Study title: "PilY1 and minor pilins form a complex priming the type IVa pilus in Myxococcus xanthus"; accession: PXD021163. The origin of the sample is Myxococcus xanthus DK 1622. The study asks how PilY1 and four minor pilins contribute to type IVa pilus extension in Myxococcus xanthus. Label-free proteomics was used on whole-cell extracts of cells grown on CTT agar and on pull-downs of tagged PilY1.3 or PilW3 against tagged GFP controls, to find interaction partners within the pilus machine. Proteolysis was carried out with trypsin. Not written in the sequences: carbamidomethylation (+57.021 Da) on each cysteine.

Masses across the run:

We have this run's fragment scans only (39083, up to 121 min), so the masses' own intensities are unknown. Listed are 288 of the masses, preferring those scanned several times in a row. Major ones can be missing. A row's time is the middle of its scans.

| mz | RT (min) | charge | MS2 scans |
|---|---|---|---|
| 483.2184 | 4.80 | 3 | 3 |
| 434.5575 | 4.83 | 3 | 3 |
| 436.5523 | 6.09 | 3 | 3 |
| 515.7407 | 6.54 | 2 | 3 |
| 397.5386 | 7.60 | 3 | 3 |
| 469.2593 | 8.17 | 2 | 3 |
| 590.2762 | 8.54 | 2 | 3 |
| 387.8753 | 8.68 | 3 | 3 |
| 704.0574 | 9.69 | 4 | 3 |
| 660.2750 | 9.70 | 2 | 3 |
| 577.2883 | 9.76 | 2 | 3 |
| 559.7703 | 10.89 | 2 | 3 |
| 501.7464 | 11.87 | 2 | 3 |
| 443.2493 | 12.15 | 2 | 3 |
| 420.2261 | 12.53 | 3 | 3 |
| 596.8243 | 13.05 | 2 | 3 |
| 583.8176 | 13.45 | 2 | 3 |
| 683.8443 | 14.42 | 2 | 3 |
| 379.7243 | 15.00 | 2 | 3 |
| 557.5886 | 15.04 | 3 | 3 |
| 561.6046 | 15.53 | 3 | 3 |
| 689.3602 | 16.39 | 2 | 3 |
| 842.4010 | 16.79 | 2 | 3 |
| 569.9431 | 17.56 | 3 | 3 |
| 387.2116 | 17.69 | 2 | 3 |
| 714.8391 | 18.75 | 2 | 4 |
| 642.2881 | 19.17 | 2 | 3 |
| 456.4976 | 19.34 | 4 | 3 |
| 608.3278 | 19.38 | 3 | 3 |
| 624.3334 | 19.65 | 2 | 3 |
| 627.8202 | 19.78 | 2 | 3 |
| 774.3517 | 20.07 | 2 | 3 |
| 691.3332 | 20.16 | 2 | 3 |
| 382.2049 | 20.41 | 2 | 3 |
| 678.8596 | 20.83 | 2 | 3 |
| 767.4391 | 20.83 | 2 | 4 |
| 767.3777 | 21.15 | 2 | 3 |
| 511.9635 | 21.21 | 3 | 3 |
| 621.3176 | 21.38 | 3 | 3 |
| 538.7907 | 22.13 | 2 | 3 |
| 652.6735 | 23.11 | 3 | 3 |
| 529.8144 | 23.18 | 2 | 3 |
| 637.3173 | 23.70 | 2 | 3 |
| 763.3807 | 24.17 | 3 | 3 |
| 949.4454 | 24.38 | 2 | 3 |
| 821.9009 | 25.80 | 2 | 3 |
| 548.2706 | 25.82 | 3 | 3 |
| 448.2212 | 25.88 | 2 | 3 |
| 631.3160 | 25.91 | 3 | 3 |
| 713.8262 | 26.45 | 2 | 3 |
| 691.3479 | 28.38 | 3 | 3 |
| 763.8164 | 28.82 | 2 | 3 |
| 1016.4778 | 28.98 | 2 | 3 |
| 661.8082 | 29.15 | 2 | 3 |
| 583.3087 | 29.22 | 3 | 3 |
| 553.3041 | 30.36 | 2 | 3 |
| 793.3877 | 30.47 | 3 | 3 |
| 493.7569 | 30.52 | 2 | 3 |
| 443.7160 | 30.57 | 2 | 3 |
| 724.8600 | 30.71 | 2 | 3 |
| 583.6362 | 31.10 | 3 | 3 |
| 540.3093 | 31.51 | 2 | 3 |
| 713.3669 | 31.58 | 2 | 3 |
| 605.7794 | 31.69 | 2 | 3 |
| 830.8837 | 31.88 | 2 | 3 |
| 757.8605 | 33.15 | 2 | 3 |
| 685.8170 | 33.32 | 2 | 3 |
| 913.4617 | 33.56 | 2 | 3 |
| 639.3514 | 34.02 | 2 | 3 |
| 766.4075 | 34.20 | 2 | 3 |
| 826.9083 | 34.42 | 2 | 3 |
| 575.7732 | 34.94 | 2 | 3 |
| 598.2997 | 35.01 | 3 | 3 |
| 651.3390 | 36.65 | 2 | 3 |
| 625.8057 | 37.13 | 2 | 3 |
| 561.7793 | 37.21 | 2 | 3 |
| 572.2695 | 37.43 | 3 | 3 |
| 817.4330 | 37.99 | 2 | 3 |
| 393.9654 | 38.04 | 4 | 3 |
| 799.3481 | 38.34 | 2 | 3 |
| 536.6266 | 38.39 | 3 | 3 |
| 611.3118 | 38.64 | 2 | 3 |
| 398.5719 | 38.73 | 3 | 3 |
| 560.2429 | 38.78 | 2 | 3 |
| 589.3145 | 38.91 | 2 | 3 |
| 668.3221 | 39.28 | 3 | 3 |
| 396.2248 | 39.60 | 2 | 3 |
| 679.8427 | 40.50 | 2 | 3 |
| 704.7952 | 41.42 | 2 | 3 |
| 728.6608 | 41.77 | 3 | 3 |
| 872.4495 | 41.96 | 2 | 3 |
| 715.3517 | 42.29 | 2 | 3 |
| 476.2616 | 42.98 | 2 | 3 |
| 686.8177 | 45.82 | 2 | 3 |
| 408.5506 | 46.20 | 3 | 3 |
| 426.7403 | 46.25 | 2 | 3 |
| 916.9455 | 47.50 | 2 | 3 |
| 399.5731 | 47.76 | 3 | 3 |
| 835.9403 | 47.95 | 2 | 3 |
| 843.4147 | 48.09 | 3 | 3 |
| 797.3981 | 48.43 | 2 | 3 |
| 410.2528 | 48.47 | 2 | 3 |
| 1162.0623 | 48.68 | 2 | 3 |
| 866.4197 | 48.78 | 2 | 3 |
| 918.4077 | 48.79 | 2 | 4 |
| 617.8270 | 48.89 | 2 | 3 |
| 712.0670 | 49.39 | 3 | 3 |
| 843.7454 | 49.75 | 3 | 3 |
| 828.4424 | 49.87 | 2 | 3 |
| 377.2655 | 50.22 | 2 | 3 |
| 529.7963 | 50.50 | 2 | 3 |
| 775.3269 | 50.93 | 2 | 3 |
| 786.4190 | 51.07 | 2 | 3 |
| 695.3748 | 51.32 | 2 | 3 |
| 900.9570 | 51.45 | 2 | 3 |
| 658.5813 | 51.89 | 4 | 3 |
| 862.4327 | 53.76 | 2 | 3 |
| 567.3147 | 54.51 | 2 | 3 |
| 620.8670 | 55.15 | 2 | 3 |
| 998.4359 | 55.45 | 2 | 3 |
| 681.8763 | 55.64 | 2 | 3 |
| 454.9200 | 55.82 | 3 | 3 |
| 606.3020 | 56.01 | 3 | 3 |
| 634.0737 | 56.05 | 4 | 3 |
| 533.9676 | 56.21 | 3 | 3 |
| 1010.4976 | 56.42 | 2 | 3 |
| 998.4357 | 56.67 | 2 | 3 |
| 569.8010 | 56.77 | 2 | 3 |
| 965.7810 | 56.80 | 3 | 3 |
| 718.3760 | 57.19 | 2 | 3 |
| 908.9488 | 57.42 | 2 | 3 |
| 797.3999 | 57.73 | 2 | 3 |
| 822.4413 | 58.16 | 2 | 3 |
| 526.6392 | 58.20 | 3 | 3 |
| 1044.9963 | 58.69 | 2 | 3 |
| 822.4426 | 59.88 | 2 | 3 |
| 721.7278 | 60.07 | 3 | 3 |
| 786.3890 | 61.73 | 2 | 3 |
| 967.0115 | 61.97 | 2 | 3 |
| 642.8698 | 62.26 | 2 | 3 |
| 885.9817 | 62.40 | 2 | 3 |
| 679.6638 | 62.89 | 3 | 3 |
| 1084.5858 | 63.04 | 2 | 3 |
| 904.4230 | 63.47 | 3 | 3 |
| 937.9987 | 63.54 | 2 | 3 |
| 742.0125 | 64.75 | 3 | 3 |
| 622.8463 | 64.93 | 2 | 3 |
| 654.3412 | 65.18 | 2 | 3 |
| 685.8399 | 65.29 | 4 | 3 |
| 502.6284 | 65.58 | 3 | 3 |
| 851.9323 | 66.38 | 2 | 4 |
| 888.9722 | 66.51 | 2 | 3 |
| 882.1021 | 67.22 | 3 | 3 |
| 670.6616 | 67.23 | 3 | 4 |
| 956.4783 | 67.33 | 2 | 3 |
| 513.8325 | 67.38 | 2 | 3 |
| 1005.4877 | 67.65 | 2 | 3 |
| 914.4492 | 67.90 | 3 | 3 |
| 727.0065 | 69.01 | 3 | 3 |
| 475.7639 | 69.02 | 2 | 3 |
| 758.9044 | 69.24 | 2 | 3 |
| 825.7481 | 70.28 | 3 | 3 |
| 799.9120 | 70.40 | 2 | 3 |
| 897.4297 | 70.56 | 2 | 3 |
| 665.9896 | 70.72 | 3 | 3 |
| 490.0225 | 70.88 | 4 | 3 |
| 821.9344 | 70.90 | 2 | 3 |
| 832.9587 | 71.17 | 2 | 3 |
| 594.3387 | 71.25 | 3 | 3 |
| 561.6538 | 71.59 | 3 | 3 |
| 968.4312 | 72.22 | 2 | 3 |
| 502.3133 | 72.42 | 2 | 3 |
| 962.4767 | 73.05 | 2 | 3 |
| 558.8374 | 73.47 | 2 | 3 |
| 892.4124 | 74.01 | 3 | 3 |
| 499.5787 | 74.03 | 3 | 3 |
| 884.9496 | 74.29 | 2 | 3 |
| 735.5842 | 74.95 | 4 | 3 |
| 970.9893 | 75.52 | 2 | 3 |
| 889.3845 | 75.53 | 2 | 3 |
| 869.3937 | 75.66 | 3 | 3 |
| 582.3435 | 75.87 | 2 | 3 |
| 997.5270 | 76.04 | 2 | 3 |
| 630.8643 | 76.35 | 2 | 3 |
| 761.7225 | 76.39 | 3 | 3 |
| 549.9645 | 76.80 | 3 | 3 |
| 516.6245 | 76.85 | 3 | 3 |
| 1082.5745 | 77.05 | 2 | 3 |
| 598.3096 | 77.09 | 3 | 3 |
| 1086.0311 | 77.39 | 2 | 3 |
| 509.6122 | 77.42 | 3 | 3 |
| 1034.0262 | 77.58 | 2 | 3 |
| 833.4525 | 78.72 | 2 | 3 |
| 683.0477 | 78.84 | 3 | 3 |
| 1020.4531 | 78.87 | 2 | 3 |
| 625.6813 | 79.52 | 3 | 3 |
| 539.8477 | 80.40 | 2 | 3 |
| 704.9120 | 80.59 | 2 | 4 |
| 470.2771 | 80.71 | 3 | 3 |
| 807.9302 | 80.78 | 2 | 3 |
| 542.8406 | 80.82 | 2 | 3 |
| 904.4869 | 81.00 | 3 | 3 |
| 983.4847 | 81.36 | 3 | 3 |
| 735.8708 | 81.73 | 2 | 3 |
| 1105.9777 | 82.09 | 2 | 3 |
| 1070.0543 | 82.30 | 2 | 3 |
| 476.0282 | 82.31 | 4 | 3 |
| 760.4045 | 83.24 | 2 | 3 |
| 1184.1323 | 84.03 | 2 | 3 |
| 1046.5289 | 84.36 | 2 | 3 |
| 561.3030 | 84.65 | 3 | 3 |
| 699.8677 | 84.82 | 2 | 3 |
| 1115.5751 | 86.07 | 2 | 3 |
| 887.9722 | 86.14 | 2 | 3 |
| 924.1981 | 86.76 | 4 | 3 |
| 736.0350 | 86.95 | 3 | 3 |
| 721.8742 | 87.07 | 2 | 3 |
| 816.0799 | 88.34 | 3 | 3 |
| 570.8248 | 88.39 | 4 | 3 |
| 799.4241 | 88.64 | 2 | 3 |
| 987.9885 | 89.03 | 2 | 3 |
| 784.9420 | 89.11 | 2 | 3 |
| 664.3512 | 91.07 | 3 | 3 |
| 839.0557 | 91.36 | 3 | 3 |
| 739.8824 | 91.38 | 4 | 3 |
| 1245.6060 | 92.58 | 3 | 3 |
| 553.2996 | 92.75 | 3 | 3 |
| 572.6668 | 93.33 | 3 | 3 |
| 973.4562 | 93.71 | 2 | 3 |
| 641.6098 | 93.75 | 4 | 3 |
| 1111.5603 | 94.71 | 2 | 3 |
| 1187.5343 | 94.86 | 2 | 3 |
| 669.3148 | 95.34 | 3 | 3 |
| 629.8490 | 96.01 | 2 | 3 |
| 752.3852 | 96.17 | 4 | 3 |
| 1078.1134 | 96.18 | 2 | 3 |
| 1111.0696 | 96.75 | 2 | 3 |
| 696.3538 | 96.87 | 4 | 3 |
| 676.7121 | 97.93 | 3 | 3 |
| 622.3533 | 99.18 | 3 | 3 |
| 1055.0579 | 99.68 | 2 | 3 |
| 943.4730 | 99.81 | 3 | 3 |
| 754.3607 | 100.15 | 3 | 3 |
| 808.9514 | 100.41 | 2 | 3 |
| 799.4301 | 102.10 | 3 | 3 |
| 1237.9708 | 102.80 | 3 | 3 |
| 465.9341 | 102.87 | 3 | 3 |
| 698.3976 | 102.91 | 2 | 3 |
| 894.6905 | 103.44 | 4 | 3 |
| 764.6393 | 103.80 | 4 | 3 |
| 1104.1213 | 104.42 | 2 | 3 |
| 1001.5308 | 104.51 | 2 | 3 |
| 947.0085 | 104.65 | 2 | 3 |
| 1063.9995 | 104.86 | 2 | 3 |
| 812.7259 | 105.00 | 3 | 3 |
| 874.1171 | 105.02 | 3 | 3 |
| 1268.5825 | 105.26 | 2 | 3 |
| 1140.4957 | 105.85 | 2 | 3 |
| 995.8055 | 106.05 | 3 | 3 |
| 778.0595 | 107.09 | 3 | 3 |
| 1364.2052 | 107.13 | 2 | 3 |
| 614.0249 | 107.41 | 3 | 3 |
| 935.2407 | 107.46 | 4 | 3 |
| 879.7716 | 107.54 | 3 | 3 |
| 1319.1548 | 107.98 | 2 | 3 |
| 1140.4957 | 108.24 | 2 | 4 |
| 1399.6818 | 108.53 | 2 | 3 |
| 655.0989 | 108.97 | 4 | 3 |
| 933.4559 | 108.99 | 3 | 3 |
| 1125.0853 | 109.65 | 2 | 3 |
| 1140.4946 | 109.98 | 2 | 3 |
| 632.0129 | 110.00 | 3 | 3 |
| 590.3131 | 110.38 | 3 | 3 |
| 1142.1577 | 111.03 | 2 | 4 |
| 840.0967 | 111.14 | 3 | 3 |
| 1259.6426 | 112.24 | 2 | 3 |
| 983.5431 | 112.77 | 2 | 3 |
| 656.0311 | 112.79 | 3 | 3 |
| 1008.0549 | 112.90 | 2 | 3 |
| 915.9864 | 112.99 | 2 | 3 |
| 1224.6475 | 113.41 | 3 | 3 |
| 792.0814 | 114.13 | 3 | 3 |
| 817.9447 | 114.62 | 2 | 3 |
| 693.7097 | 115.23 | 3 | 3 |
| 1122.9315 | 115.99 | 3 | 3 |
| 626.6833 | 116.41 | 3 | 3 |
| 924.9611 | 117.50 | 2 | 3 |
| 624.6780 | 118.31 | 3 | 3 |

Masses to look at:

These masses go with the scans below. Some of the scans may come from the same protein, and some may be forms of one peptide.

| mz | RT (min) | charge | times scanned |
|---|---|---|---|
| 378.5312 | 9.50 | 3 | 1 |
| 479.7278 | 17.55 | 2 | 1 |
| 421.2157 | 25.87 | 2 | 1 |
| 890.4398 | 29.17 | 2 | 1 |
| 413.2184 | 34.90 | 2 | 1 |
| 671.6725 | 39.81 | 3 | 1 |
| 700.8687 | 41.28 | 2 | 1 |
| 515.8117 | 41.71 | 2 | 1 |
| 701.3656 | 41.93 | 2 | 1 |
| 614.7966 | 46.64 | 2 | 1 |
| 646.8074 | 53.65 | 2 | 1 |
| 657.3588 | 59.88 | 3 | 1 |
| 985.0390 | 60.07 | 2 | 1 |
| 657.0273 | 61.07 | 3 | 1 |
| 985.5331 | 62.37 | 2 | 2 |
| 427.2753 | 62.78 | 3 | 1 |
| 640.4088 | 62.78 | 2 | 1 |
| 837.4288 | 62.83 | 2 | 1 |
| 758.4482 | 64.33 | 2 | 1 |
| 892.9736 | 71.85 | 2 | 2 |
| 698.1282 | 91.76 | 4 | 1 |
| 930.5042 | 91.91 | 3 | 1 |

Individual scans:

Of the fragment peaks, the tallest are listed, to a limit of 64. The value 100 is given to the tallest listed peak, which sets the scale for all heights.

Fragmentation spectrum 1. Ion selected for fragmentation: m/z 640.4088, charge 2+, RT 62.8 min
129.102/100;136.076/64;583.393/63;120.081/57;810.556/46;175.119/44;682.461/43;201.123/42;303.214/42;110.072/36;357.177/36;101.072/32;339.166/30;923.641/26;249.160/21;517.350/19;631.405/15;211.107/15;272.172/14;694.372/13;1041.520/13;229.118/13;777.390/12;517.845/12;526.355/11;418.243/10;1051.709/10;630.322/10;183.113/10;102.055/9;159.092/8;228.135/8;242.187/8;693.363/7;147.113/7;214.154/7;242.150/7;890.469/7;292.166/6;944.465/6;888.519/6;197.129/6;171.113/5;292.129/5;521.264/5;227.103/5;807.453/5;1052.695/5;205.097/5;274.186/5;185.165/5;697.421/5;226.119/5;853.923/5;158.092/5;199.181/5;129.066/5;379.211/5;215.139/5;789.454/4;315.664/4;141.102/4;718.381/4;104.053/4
Proposed sequence: EVQLKVPLVVR
Estimated confidence: very strong
Annotated peaks: imm(Q) 101.072; a1 102.055; y1-NH3 158.092; y1 175.119; VP internal 197.129; a2 201.123; b2-H2O 211.107; QL-CO internal 214.154; VQ internal 228.135; b2 229.118; QL internal 242.150; LK internal 242.187; y2 274.186; b3-H2O 339.166; b3 357.177; y9-NH3²⁺ 517.845; y9²⁺ 526.355; y5 583.393; p-H2O²⁺ 631.405; y6 682.461; b6 697.421; y7 810.556; y8 923.641

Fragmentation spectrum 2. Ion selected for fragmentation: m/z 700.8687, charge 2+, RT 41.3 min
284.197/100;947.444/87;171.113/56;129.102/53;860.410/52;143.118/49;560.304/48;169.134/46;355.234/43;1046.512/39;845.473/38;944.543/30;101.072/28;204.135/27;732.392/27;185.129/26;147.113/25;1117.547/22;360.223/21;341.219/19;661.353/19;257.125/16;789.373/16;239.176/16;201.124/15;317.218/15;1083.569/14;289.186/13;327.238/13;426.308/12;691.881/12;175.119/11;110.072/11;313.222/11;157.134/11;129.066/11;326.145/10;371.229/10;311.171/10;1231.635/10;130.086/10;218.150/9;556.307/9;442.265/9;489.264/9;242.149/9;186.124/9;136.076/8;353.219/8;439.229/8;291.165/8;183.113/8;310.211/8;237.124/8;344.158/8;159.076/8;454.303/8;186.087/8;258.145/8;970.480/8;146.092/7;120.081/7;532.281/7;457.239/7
Proposed sequence: GILAVSANDAEAAAK
Estimated confidence: strong
Annotated peaks: y1-H2O 129.102; y1-NH3 130.086; a2 143.118; y1 147.113; LA-CO internal 157.134; SA internal 159.076; b2 171.113; LA internal 185.129; AN internal 186.087; y2-NH3 201.124; y2 218.150; AVS internal 258.145; b3 284.197; y3 289.186; a4 327.238; b4 355.234; y4 360.223; LAVS internal 371.229; a5 426.308; b5 454.303; y5 489.264; y6 560.304; y8 789.373; y9 860.410; y10 947.444; y11 1046.512; y12 1117.547

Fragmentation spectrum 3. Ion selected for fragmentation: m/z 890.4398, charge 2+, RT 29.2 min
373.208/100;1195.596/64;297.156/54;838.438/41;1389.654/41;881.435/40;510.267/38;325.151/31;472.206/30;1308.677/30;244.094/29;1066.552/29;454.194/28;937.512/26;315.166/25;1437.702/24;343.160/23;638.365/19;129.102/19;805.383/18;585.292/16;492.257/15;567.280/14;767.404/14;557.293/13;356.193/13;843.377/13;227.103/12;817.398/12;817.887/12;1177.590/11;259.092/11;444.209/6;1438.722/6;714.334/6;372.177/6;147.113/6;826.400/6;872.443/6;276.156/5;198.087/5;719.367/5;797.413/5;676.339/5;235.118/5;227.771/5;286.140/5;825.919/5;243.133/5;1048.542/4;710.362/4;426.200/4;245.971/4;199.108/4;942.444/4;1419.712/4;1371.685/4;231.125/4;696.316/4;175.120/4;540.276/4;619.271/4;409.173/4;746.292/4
Proposed sequence: EGGVEIEEVAEKHPEK
Estimated confidence: very strong
Annotated peaks: y1-H2O 129.102; y1 147.113; PE-CO internal 199.108; PE internal 227.103; HP internal 235.118; EI internal 243.133; b3 244.094; EE internal 259.092; y2 276.156; GVE internal 286.140; a4 315.166; b4-H2O 325.151; b4 343.160; EIE internal 372.177; y3 373.208; a5 444.209; b5-H2O 454.194; b5 472.206; y4-H2O 492.257; y4 510.267; a6 557.293; b6-H2O 567.280; b6 585.292; y5 638.365; b7-H2O 696.316; y12-H2O²⁺ 710.362; b7 714.334; y12²⁺ 719.367; y6 767.404; y14²⁺ 797.413; b15²⁺ 817.398; y15²⁺ 825.919; y7 838.438; b8 843.377; p-H2O²⁺ 881.435; y8 937.512; b9 942.444; y9-H2O 1048.542; y9 1066.552; y10-H2O 1177.590; y10 1195.596; y11 1308.677; b13-H2O 1389.654; y12-H2O 1419.712; y12 1437.702

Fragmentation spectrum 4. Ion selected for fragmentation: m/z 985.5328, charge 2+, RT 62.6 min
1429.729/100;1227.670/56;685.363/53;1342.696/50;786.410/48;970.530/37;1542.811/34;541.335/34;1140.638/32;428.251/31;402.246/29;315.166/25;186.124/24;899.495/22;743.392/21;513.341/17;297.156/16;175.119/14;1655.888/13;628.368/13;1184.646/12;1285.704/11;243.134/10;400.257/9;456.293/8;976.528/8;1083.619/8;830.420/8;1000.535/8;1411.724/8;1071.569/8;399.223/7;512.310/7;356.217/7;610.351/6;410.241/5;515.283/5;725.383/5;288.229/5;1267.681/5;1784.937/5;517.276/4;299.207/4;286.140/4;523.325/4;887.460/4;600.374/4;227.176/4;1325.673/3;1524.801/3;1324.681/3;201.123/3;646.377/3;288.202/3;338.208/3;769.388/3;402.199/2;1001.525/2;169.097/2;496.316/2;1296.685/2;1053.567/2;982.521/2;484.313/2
Proposed sequence: GKELLSN(+0.98)SGLAITPADNLR
Estimated confidence: very strong
Annotated peaks: b2-NH3 169.097; y1 175.119; b2 186.124; LS internal 201.123; LL internal 227.176; EL internal 243.134; y2 288.202; b3-H2O 297.156; b3 315.166; ELL-H2O internal 338.208; ELL internal 356.217; a4 400.257; y3 402.246; b4-H2O 410.241; b4 428.251; KELL internal 484.313; a5 513.341; y4 517.276; b5-H2O 523.325; b5 541.335; a6 600.374; b6-H2O 610.351; b6 628.368; y6 685.363; b7-H2O 725.383; b7 743.392; y7-NH3 769.388; y7 786.410; b8 830.420; y8 899.495; y9 970.530; p-H2O²⁺ 976.528; b10-H2O 982.521; b10 1000.535; b11-H2O 1053.567; b11 1071.569; y10 1083.619; y11 1140.638; b12 1184.646; y12 1227.670; b13-H2O 1267.681; b13 1285.704; y13-H2O 1324.681; y13-NH3 1325.673; y13 1342.696; y14-H2O 1411.724; y14 1429.729; y15-H2O 1524.801; y15 1542.811; y16 1655.888; y17 1784.937

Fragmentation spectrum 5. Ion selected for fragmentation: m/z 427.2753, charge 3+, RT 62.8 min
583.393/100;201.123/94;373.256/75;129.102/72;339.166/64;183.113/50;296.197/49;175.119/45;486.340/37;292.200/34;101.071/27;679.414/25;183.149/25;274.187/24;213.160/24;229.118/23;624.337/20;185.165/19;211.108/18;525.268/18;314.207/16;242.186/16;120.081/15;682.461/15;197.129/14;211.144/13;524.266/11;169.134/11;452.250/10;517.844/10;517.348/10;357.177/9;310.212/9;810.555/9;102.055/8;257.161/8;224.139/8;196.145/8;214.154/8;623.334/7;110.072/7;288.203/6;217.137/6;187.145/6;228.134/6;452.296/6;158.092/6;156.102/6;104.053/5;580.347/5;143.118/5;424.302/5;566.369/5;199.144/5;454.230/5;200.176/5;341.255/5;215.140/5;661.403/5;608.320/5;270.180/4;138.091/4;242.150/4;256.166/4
The same neutral mass as scan 1, in a different charge state and at about the same time. Recurring here: that scan's b2, b3, y1, y2, y5, y6 and y7.
Proposed sequence: EVQLKVPLVVR
Estimated confidence: very strong
Annotated peaks: imm(Q) 101.071; a1 102.055; y1-NH3 158.092; VP-CO internal 169.134; y1 175.119; PL-CO internal 183.149; LV-CO internal 185.165; VP internal 197.129; VV internal 199.144; a2 201.123; b2-H2O 211.108; PL internal 211.144; LV internal 213.160; QL-CO internal 214.154; VQ internal 228.134; b2 229.118; QL internal 242.150; LK internal 242.186; y2-NH3 257.161; y2 274.187; y5²⁺ 292.200; VPL internal 310.212; b3-H2O 339.166; LKV internal 341.255; b3 357.177; y3 373.256; b4-H2O 452.250; y4 486.340; y9-NH3²⁺ 517.844; y5-NH3 566.369; b5-H2O 580.347; y5 583.393; b6-H2O 679.414; y6 682.461; y7 810.555

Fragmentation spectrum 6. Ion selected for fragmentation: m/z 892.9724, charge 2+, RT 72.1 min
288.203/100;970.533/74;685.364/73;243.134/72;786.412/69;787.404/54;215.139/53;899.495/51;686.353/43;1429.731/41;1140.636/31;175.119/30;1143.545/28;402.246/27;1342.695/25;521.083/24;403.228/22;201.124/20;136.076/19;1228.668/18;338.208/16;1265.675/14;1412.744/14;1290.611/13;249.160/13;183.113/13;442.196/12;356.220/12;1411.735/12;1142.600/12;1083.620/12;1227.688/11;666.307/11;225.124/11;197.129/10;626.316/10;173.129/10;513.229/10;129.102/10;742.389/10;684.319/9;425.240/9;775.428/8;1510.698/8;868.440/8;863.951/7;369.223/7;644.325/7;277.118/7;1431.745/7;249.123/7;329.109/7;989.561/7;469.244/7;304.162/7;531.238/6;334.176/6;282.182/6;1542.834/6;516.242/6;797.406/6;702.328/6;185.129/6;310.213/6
Relative to scan 4, the neutral mass is about 185.12 Da lighter. Shared peaks include that scan's y6, y7, y8, y9, y10, y11, y13 and y14. Shifted by that mass: scan 4's b4 to 243.134 (b2 here), b5 to 356.220 (b3 here).
Proposed sequence: ELLSN(+0.98)SGLAITPADNLR
Estimated confidence: strong
Annotated peaks: LS-CO internal 173.129; y1 175.119; LS-H2O internal 183.113; LA internal 185.129; LS internal 201.124; a2 215.139; b2-H2O 225.124; b2 243.134; y2 288.203; b3-H2O 338.208; b3 356.220; y3 402.246; b4-H2O 425.240; b7-H2O 684.319; y6 685.364; b7 702.328; y7 786.412; b8-H2O 797.406; b9-H2O 868.440; y8 899.495; y9 970.533; y10 1083.620; y11 1140.636; y13 1342.695; y14 1429.731

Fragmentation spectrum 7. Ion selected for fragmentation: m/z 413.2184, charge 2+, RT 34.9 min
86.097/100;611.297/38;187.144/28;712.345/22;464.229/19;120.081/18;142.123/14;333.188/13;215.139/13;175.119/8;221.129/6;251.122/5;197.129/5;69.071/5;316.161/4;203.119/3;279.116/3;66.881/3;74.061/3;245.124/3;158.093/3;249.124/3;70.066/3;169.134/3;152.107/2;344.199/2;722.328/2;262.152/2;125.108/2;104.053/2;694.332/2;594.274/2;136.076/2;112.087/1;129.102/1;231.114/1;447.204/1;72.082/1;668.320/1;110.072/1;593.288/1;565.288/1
Proposed sequence: ITFMASR
Estimated confidence: very strong
Annotated peaks: imm(T) 74.061; imm(L/I) 86.097; imm(M) 104.053; imm(R-NH3) 112.087; imm(F) 120.081; y1-NH3 158.093; y1 175.119; a2 187.144; b2-H2O 197.129; b2 215.139; TF-CO internal 221.129; TF-H2O internal 231.114; y2-NH3 245.124; TF internal 249.124; FM-CO internal 251.122; y2 262.152; FM internal 279.116; y3-NH3 316.161; y3 333.188; b3-H2O 344.199; y4-NH3 447.204; y4 464.229; y5-H2O 593.288; y5-NH3 594.274; y5 611.297; y6-H2O 694.332; y6 712.345

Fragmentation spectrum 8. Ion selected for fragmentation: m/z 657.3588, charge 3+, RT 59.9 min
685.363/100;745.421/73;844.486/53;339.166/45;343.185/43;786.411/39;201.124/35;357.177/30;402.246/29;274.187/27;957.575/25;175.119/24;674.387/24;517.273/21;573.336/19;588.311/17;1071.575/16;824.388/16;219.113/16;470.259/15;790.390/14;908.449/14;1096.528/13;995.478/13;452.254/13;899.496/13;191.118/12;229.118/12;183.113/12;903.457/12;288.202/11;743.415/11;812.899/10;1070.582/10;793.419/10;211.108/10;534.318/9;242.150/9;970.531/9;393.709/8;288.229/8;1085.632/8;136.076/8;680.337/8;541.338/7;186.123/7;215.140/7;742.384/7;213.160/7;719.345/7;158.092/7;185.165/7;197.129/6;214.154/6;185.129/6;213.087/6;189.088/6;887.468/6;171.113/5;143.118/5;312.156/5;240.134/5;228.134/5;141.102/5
The same neutral mass as scan 4, in a different charge state, but 3 min earlier. Shared peaks include scan 4's y1, y2, y3, y4, y6, y7, y8 and y9.
Proposed sequence: GKELLSN(+0.98)SGLAITPADNLR
Estimated confidence: moderate
Other possibilities: GKELLSNSGLAITPADNLR picked at isotope +1 [very weak]
Annotated peaks (top candidate): y1-NH3 158.092; y1 175.119; b2 186.123; GLA internal 242.150; y2 288.202; y6²⁺ 343.185; y7²⁺ 393.709; y3 402.246; y4 517.273; b5 541.338; y5 588.311; y6 685.363; y7 786.411; y8 899.496; y9 970.531; b11 1071.575

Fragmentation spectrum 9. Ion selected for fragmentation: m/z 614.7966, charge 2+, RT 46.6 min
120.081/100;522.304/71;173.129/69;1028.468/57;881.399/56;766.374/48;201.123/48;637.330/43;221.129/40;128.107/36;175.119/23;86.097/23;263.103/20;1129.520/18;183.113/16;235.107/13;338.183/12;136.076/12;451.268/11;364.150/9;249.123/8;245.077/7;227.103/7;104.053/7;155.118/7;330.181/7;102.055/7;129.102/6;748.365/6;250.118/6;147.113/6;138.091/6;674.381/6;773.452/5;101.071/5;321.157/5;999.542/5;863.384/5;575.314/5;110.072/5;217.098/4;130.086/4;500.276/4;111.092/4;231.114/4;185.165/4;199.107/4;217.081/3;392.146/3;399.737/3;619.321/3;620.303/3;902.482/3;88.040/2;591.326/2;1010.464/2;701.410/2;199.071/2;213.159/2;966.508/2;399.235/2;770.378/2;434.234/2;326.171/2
Proposed sequence: VTFDEN(+0.98)ALYR
Estimated confidence: very strong
Annotated peaks: imm(L/I) 86.097; imm(D) 88.040; imm(E) 102.055; imm(F) 120.081; imm(Y) 136.076; a2 173.129; y1 175.119; b2-H2O 183.113; b2 201.123; DE-CO internal 217.081; TF-CO internal 221.129; TF-H2O internal 231.114; FD-CO internal 235.107; DE internal 245.077; TF internal 249.123; FD internal 263.103; y2-NH3 321.157; b3-H2O 330.181; y2 338.183; TFD internal 364.150; FDE internal 392.146; y3 451.268; y4 522.304; y5-NH3 620.303; y5 637.330; y6-H2O 748.365; y6 766.374; y7-H2O 863.384; y7 881.399; y8-H2O 1010.464; y8 1028.468; y9 1129.520

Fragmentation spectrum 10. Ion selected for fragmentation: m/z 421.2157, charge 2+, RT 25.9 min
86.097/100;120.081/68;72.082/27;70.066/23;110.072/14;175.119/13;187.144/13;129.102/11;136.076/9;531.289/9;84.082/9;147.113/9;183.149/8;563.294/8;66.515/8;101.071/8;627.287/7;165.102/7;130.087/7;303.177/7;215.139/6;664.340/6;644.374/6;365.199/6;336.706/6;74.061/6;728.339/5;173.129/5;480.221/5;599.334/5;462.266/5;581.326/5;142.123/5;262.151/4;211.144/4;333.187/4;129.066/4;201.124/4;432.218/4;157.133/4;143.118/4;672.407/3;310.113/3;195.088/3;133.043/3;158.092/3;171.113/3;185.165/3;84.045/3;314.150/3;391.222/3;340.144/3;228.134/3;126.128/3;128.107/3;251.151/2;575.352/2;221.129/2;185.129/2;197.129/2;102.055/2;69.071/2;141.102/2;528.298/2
Against scan 7, this peptide measures about 15.99 Da heavier. Recurring here: scan 7's b2, y1, y2 and y3. Shifted by that mass: scan 7's y4 to 480.221, y5 to 627.287, y6 to 728.339.
Proposed sequence: ITFM(+15.99)ASR
Estimated confidence: very strong
Annotated peaks: imm(T) 74.061; imm(L/I) 86.097; imm(F) 120.081; y1-NH3 158.092; y1 175.119; a2 187.144; b2-H2O 197.129; b2 215.139; y2 262.151; y5²⁺ 314.150; y3 333.187; y4 480.221; y5-CH4SO 563.294; y5 627.287; y6-CH4SO 664.340; y6 728.339

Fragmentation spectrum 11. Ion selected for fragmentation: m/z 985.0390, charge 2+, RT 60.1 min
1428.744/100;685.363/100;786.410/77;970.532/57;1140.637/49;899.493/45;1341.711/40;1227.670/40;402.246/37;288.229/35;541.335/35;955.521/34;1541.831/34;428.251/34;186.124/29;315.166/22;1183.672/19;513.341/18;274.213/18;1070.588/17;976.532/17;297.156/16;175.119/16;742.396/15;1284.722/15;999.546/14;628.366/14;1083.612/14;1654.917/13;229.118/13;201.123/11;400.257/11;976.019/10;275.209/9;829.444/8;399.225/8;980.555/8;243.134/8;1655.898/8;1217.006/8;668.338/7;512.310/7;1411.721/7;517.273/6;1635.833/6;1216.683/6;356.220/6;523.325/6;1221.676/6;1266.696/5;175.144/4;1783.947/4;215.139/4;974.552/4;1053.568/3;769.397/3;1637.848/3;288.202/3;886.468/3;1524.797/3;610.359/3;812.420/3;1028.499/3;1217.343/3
Compared with scan 4, this peptide measures about 0.99 Da lighter. Shared peaks include that scan's y4, y6, y7, y8, y9, y10, y11 and y12. Shifted by that mass: scan 4's b8 to 829.444, b10 to 999.546, b11 to 1070.588, b12 to 1183.672, b13 to 1284.722.
Proposed sequence: GKELLSNSGLAITPADNLR
Estimated confidence: very strong
Annotated peaks: y1 175.119; b2 186.124; LS internal 201.123; IT internal 215.139; EL internal 243.134; y2 288.202; b3-H2O 297.156; b3 315.166; ELL internal 356.220; a4 400.257; y3 402.246; b4 428.251; a5 513.341; y4 517.273; b5-H2O 523.325; b5 541.335; b6-H2O 610.359; b6 628.366; y6-NH3 668.338; y6 685.363; y7 786.410; b8-NH3 812.420; b8 829.444; b9 886.468; y8 899.493; y9 970.532; p-NH3²⁺ 976.532; b10 999.546; b11 1070.588; y10 1083.612; y11 1140.637; b12 1183.672; y12 1227.670; b13-H2O 1266.696; b13 1284.722; y13 1341.711; y14-NH3 1411.721; y14 1428.744; y15-NH3 1524.797; y15 1541.831; y16 1654.917; y17 1783.947

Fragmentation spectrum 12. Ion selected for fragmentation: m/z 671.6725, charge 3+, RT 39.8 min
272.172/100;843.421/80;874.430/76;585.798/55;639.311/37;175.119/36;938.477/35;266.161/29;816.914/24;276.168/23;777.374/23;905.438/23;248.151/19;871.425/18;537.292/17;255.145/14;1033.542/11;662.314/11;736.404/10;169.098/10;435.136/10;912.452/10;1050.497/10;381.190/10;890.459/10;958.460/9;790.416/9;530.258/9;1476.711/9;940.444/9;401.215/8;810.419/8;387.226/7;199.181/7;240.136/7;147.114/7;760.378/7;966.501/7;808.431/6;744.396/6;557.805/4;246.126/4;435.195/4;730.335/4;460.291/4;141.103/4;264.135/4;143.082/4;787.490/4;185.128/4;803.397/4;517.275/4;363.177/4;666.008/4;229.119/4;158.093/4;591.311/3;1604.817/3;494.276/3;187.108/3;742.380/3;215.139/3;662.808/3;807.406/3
Proposed sequence: HKDLLEYRDLAEEEPR
Estimated confidence: very strong
Annotated peaks: y1-NH3 158.093; y1 175.119; LA internal 185.128; DL internal 229.119; b2-H2O 248.151; y2-NH3 255.145; b2 266.161; y2 272.172; b3-H2O 363.177; b3 381.190; y3 401.215; b4 494.276; y4 530.258; b9²⁺ 585.798; y10²⁺ 639.311; y6 730.335; b6 736.404; b12²⁺ 742.380; y12²⁺ 760.378; y13²⁺ 816.914; y7 843.421; b14²⁺ 871.425; y14²⁺ 874.430; y15²⁺ 938.477; y8-H2O 940.444

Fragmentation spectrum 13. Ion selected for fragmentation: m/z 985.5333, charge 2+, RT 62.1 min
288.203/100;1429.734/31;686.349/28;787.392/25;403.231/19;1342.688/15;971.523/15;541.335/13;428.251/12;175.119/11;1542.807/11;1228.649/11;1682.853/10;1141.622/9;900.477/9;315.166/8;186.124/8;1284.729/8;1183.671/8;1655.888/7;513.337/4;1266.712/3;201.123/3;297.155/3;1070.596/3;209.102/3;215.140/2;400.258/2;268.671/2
Same precursor as scan 4. A modification may sit on another residue here, which would move the fragments between the two sites. Recurring here: scan 4's b4, b5, y1, y2, y13, y14, y15 and y16.
Proposed sequence: GKELLSNSGLAITPADN(+0.98)LR
Estimated confidence: very strong
Annotated peaks: y1 175.119; b2 186.124; LS internal 201.123; IT internal 215.140; y2 288.203; b3-H2O 297.155; b3 315.166; a4 400.258; y3 403.231; b4 428.251; a5 513.337; b5 541.335; y6 686.349; y7 787.392; y8 900.477; y9 971.523; b11 1070.596; y11 1141.622; b12 1183.671; y12 1228.649; b13-H2O 1266.712; b13 1284.729; y13 1342.688; y14 1429.734; y15 1542.807; y16 1655.888; b17 1682.853

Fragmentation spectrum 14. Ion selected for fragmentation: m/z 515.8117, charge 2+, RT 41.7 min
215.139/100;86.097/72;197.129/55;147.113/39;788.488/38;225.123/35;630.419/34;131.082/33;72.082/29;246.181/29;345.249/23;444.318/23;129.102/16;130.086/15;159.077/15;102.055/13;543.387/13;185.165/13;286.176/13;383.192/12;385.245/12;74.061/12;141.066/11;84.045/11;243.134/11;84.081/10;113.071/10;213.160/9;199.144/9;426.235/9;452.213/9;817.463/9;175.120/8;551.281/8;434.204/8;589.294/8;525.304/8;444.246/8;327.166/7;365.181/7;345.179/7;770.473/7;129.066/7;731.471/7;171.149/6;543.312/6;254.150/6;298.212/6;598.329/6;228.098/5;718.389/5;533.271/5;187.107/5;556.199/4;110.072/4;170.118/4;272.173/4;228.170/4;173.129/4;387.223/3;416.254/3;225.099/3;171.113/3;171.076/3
Proposed sequence: ELGTSVVVVK
Estimated confidence: very strong
Annotated peaks: imm(V) 72.082; imm(T) 74.061; imm(E-H2O) 84.045; imm(K-NH3) 84.081; imm(L/I) 86.097; a1 102.055; y1-H2O 129.102; y1-NH3 130.086; GT-CO internal 131.082; GT-H2O internal 141.066; y1 147.113; GT internal 159.077; LG internal 171.113; VV-CO internal 171.149; SV internal 187.107; VV internal 199.144; a2 215.139; b2-H2O 225.123; y2-H2O 228.170; b2 243.134; y2 246.181; SVV internal 286.176; VVV internal 298.212; GTSV internal 345.179; y3 345.249; b4-H2O 383.192; SVVV internal 385.245; TSVV internal 387.223; y4 444.318; y5 543.387; y6 630.419; y7 731.471; y8-H2O 770.473; y8 788.488

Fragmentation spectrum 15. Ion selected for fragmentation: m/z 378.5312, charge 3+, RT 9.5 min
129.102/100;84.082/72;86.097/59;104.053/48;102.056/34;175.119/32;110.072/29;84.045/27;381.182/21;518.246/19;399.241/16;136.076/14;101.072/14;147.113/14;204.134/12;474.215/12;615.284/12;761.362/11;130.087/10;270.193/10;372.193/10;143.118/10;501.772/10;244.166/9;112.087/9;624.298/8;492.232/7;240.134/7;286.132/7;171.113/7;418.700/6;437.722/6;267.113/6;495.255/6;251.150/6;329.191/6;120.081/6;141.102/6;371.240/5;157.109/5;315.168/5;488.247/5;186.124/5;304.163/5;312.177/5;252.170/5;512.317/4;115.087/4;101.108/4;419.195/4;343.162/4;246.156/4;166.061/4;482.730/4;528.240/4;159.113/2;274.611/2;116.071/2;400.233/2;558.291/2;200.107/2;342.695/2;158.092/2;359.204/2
Proposed sequence: MKIHEYQGK
Estimated confidence: very strong
Annotated peaks: imm(E-H2O) 84.045; imm(K-NH3) 84.082; imm(L/I) 86.097; imm(Q) 101.072; imm(K) 101.108; imm(E) 102.056; imm(M) 104.053; imm(H) 110.072; y1-H2O 129.102; y1-NH3 130.087; imm(Y) 136.076; y1 147.113; y2-H2O 186.124; y2 204.134; y3-NH3 315.168; y6²⁺ 381.182; y7²⁺ 437.722; y4 495.255; y8²⁺ 501.772; y5 624.298; y6 761.362

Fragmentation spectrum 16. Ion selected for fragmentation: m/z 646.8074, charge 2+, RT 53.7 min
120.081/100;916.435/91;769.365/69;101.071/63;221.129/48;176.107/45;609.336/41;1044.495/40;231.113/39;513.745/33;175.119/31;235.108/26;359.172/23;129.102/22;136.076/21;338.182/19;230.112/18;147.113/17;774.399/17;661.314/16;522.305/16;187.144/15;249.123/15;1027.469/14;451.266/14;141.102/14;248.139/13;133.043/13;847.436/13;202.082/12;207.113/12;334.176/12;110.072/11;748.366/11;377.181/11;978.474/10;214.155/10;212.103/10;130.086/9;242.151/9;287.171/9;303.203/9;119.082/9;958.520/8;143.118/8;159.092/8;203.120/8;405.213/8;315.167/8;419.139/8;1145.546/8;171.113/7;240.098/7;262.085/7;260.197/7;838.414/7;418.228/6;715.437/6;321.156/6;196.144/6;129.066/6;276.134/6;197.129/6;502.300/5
Proposed sequence: FTQFCSALYR
Estimated confidence: very strong
Annotated peaks: imm(Q) 101.071; imm(F) 120.081; imm(C(cam)) 133.043; imm(Y) 136.076; y1 175.119; TQ-H2O internal 212.103; a2 221.129; TQ internal 230.112; b2-H2O 231.113; QF-CO internal 248.139; b2 249.123; QF internal 276.134; y2-NH3 321.156; y2 338.182; b3-H2O 359.172; b3 377.181; y3 451.266; y8-H2O²⁺ 513.745; y4 522.305; y5 609.336; y6 769.365; y7 916.435; y8-NH3 1027.469; y8 1044.495; y9 1145.546

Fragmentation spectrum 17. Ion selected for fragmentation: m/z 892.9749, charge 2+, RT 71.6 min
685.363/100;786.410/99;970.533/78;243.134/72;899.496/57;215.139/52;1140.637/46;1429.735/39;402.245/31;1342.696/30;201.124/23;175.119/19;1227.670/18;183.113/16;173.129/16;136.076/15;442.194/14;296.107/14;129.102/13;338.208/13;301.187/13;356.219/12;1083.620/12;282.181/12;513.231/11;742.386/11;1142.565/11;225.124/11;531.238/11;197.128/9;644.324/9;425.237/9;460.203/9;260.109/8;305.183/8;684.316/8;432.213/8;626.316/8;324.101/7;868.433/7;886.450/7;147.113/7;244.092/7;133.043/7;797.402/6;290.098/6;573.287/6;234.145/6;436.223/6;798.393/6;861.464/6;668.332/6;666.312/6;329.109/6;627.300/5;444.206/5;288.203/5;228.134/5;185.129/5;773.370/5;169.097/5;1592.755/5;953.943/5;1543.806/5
The same precursor as scan 6. Recurring here: that scan's y6, y7, y8, y9, y10, y11, y13 and y14.
Proposed sequence: ELLSN(+0.98)SGLAITPADNLR
Estimated confidence: very strong
Annotated peaks: PA internal 169.097; LS-CO internal 173.129; y1 175.119; LS-H2O internal 183.113; LA internal 185.129; LS internal 201.124; a2 215.139; b2-H2O 225.124; NL internal 228.134; b2 243.134; y2 288.203; SN(+0.98)S internal 290.098; b3-H2O 338.208; b3 356.219; y3 402.245; b4-H2O 425.237; b6-H2O 627.300; y6-NH3 668.332; b7-H2O 684.316; y6 685.363; y7 786.410; b8-H2O 797.402; b8-NH3 798.393; b9 886.450; y8 899.496; y9 970.533; y10 1083.620; y11 1140.637; y12 1227.670; y13 1342.696; y14 1429.735

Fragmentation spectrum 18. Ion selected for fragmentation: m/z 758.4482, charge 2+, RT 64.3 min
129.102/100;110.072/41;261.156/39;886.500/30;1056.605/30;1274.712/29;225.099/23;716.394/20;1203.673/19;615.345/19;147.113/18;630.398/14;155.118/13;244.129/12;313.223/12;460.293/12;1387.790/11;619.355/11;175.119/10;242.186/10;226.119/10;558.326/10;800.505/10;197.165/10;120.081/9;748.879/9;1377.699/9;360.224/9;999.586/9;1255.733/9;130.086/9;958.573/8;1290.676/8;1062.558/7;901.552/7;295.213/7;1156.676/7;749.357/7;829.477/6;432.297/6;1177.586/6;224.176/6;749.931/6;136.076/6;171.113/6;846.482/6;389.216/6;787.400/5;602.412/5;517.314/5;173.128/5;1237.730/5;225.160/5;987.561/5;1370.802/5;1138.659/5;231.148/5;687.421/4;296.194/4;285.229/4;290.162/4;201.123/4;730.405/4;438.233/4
Proposed sequence: KLAFGLGLTGPTVNK
Estimated confidence: very strong
Annotated peaks: imm(F) 120.081; y1-H2O 129.102; y1-NH3 130.086; y1 147.113; GL internal 171.113; TV-CO internal 173.128; TV internal 201.123; b2-H2O 224.176; b2-NH3 225.160; b2 242.186; y2-NH3 244.129; y2 261.156; a3 285.229; b3-H2O 295.213; b3-NH3 296.194; b3 313.223; y3 360.224; LAFG internal 389.216; a4 432.297; b4 460.293; b5 517.314; y5 558.326; y6 615.345; b6 630.398; b7 687.421; y7 716.394; p-NH3²⁺ 749.931; b8 800.505; y8 829.477; y9 886.500; b9 901.552; b10 958.573; y10 999.586; y11 1056.605; b12-H2O 1138.659; b12 1156.676; y12 1203.673; b13-H2O 1237.730; b13 1255.733; y13 1274.712; y14 1387.790

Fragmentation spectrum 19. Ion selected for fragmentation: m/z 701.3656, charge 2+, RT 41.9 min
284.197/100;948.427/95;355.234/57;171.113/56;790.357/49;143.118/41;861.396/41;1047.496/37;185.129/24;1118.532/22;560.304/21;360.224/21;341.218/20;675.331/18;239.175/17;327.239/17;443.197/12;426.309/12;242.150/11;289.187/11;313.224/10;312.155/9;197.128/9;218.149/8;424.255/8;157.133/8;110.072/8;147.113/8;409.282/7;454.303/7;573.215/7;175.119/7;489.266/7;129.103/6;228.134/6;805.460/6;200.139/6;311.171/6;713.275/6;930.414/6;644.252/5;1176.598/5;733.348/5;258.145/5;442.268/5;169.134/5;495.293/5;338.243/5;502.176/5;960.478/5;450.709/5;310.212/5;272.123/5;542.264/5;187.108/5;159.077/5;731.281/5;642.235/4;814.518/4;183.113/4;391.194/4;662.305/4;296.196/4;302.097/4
Against scan 2, this peptide measures about 0.99 Da heavier. Recurring here: that scan's b4, b5, y1, y2, y3, y4, y5 and y6. Moved by the same mass: that scan's y8 to 790.357, y9 to 861.396, y10 to 948.427, y11 to 1047.496, y12 to 1118.532.
Proposed sequence: GILAVSAN(+0.98)DAEAAAK
Estimated confidence: very strong
Annotated peaks: y1-H2O 129.103; a2 143.118; y1 147.113; LA-CO internal 157.133; SA internal 159.077; b2 171.113; LA internal 185.129; VS internal 187.108; y2-H2O 200.139; y2 218.149; AVS internal 258.145; AEA internal 272.123; b3 284.197; y3 289.187; AN(+0.98)D internal 302.097; a4 327.239; b4 355.234; y4 360.224; a5 426.309; b5 454.303; y5 489.266; y6 560.304; y7 675.331; y8 790.357; y9 861.396; y10-H2O 930.414; y10 948.427; y11 1047.496; y12 1118.532

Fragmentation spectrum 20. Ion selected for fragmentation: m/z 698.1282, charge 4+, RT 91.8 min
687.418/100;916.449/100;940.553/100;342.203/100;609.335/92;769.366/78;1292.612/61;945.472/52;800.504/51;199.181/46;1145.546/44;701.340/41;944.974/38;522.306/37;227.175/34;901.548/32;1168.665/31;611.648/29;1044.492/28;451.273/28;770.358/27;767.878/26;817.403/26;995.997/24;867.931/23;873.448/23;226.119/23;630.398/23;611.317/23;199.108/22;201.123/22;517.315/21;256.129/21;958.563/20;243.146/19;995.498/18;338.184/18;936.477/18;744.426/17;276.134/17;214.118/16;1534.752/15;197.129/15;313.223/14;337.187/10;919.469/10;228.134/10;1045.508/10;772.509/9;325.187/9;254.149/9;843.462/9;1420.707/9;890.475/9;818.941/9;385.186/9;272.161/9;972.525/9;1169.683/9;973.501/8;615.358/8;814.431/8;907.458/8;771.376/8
Against scan 18, this peptide measures about 1273.60 Da heavier. The peaks in common include scan 18's b3, b5, b6, b7, b8, b9 and b10. Shifted by that mass: that scan's y1 to 1420.707 (y11 here), y2 to 1534.752 (y12 here).
Proposed sequence: KLAFGLGLTGPTVNKFTQFCSALYR
Estimated confidence: very strong
Annotated peaks: PT internal 199.108; TV internal 201.123; VN internal 214.118; GLG internal 228.134; NK internal 243.146; GLT-H2O internal 254.149; TGP internal 256.129; GLT internal 272.161; QF internal 276.134; b3 313.223; y2 338.184; y6²⁺ 385.186; y3 451.273; b5 517.315; y4 522.306; y5 609.335; y15³⁺ 611.317; y15³⁺+i 611.648; b6 630.398; b7 687.418; y12²⁺ 767.878; y6 769.366; a8 772.509; b8 800.504; y13²⁺ 817.403; y14²⁺ 867.931; b9 901.548; y15-H2O²⁺ 907.458; y7 916.449; b10-H2O 940.553; y16²⁺ 944.974; y16²⁺+i 945.472; b10 958.563; y17²⁺ 995.498; y17²⁺+i 995.997; y8 1044.492; y9 1145.546; y10 1292.612; y11 1420.707; y12 1534.752

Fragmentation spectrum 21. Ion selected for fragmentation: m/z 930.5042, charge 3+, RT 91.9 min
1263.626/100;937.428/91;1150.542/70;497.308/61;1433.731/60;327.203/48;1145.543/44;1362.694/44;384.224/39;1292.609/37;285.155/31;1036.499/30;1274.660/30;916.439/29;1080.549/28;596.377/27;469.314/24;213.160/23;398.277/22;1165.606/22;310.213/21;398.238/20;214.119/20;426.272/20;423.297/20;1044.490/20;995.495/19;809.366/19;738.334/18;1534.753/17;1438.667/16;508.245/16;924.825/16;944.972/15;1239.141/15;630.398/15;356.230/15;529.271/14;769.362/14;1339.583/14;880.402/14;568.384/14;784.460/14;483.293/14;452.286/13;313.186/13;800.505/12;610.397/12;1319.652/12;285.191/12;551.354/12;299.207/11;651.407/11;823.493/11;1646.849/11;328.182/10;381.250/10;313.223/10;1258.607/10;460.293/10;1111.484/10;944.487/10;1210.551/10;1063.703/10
Same neutral mass as scan 20, at another charge and at about the same time. The peaks in common include that scan's y6, y7, y8, y9, y10, y12, y16²⁺ and y17²⁺.
Proposed sequence: KLAFGLGLTGPTVNKFTQFCSALYR
Estimated confidence: strong
Annotated peaks: b3 313.223; b4 460.293; b6 630.398; y6 769.362; b8 800.505; y7 916.439; p-NH3³⁺ 924.825; y16²⁺ 944.972; y17²⁺ 995.495; y8 1044.490; y19²⁺ 1080.549; y9 1145.543; y21²⁺ 1165.606; y22²⁺ 1239.141; y23²⁺ 1274.660; y10 1292.609; y12 1534.753
Apparently also in the isolation window: LVGGVAVINVGAATETEMK/2 at m/z 930.00, with b2 213.160; b4 327.203; b5 426.272; b6 497.308; y4 508.245; b7 596.377; y6 738.334; y9 937.428; y10 1036.499; y11 1150.542; y12 1263.626; y13 1362.694; y14 1433.731; y17 1646.849

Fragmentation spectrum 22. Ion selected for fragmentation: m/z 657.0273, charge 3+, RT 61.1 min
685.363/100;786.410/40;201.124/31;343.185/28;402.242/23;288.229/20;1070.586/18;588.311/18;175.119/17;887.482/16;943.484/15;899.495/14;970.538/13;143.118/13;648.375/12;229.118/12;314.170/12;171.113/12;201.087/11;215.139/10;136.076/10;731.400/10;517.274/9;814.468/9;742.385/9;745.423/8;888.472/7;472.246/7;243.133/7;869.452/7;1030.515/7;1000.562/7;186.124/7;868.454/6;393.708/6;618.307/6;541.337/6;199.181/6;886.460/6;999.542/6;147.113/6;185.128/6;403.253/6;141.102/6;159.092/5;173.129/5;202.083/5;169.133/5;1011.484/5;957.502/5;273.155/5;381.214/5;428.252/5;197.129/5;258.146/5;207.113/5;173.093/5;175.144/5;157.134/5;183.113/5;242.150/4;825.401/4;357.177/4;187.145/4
Same neutral mass as scan 11, at another charge. The peaks in common include scan 11's b11, y1, y3, y4, y6, y7, y8 and y9.
Proposed sequence: GKELLSNSGLAITPADNLR
Estimated confidence: very strong
Annotated peaks: GL-CO internal 143.118; LA-CO internal 157.134; GL internal 171.113; LS-CO internal 173.129; y1 175.119; LS-H2O internal 183.113; LA internal 185.128; b2 186.124; IT-CO internal 187.145; IT-H2O internal 197.129; LS internal 201.124; SN internal 202.083; IT internal 215.139; GLA internal 242.150; EL internal 243.133; KE internal 258.146; y6²⁺ 343.185; y7²⁺ 393.708; y3 402.242; b4 428.252; y4 517.274; b5 541.337; y5 588.311; y6 685.363; y7 786.410; b9-H2O 868.454; b9-H2O+i 869.452; b9 886.460; y8 899.495; y9 970.538; b10 999.542; b11 1070.586

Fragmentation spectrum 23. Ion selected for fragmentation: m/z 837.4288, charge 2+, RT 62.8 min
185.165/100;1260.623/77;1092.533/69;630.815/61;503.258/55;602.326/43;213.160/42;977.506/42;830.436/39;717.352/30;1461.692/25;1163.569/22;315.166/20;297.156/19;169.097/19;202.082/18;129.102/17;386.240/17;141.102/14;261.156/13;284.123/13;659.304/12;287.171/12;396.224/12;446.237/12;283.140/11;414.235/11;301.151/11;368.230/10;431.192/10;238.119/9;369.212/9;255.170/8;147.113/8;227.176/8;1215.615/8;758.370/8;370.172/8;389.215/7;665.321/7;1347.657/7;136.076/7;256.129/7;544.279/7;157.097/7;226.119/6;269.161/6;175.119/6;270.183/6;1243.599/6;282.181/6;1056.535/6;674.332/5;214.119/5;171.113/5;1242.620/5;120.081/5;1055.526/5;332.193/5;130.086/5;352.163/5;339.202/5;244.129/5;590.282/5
Proposed sequence: LVGGSPAN(+0.98)FLDVGGGANK
Estimated confidence: very strong
Annotated peaks: imm(F) 120.081; y1-H2O 129.102; y1-NH3 130.086; PA-CO internal 141.102; y1 147.113; VG internal 157.097; PA internal 169.097; a2 185.165; GGS internal 202.082; b2 213.160; VGG internal 214.119; SPA-H2O internal 238.119; y2-NH3 244.129; SPA internal 256.129; y2 261.156; b3 270.183; PAN(+0.98) internal 284.123; VGGS internal 301.151; y3-NH3 315.166; y3 332.193; a5 386.240; y4 389.215; b5-H2O 396.224; b5 414.235; PAN(+0.98)F internal 431.192; y5 446.237; y6 503.258; PAN(+0.98)FL internal 544.279; y7 602.326; y13²⁺ 630.815; PAN(+0.98)FLD internal 659.304; y14-H2O²⁺ 665.321; y14²⁺ 674.332; y8 717.352; y9 830.436; y10 977.506; y11 1092.533; y12 1163.569; y13-H2O 1242.620; y13-NH3 1243.599; y13 1260.623; y14 1347.657; y16 1461.692

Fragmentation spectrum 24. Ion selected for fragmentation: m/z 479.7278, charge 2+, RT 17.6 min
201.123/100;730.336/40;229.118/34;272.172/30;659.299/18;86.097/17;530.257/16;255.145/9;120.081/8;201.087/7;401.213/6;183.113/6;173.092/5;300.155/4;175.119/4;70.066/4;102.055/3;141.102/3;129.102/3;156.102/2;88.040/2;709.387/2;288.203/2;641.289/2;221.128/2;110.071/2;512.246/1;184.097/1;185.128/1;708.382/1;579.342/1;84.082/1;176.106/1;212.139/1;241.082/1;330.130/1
Against scan 12, this peptide measures about 1054.55 Da lighter. Recurring here: that scan's y1, y2, y3, y4 and y6.
Proposed sequence: DLAEEEPR
Estimated confidence: very strong
Annotated peaks: imm(P) 70.066; imm(L/I) 86.097; a1 88.040; imm(E) 102.055; AE-CO internal 173.092; y1 175.119; LA internal 185.128; AE internal 201.087; a2 201.123; b2 229.118; y2-NH3 255.145; y2 272.172; b3 300.155; AEE internal 330.130; y3 401.213; y4-H2O 512.246; y4 530.257; y5-H2O 641.289; y5 659.299; y6 730.336

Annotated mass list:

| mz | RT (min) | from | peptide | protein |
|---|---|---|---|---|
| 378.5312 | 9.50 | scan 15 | MKIHEYQGK | sucC |
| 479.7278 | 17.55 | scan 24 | DLAEEEPR | sucC |
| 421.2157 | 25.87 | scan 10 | ITFM(+15.99)ASR | sucC |
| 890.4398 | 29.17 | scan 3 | EGGVEIEEVAEKHPEK | sucC |
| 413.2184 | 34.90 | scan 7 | ITFMASR | sucC |
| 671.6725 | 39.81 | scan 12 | HKDLLEYRDLAEEEPR | sucC |
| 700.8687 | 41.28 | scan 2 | GILAVSANDAEAAAK | sucC |
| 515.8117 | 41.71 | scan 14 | ELGTSVVVVK | sucC |
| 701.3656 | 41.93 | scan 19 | GILAVSAN(+0.98)DAEAAAK | sucC |
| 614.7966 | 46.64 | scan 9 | VTFDEN(+0.98)ALYR | sucC |
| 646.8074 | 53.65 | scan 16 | FTQFCSALYR | sucC |
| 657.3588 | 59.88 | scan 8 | GKELLSN(+0.98)SGLAITPADNLR (uncertain) | sucC |
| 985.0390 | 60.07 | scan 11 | GKELLSNSGLAITPADNLR | sucC |
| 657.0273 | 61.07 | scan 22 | GKELLSNSGLAITPADNLR | sucC |
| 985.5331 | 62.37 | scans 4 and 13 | GKELLSN(+0.98)SGLAITPADNLR | sucC |
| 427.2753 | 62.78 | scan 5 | EVQLKVPLVVR | sucC |
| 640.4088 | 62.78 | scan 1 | EVQLKVPLVVR | sucC |
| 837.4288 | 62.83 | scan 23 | LVGGSPAN(+0.98)FLDVGGGANK | sucC |
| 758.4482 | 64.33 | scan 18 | KLAFGLGLTGPTVNK | sucC |
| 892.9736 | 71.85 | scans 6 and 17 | ELLSN(+0.98)SGLAITPADNLR | sucC |
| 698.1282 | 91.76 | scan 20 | KLAFGLGLTGPTVNKFTQFCSALYR | sucC |
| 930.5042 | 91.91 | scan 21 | KLAFGLGLTGPTVNKFTQFCSALYR | sucC |

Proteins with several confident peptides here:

- Scans 1, 2, 3, 4, 5, 6, 7, 8, 9, 10, 11, 12, 13, 14, 15, 16, 17, 18, 19, 20, 21, 22, 23 and 24: 15 peptides of Succinate--CoA ligase [ADP-forming] subunit beta (sucC, Q1D6I9). These scans cover residues 1-9, 22-46, 121-143, 162-186, 216-241, 278-295, 338-348 and 357-375 of its 386 residues.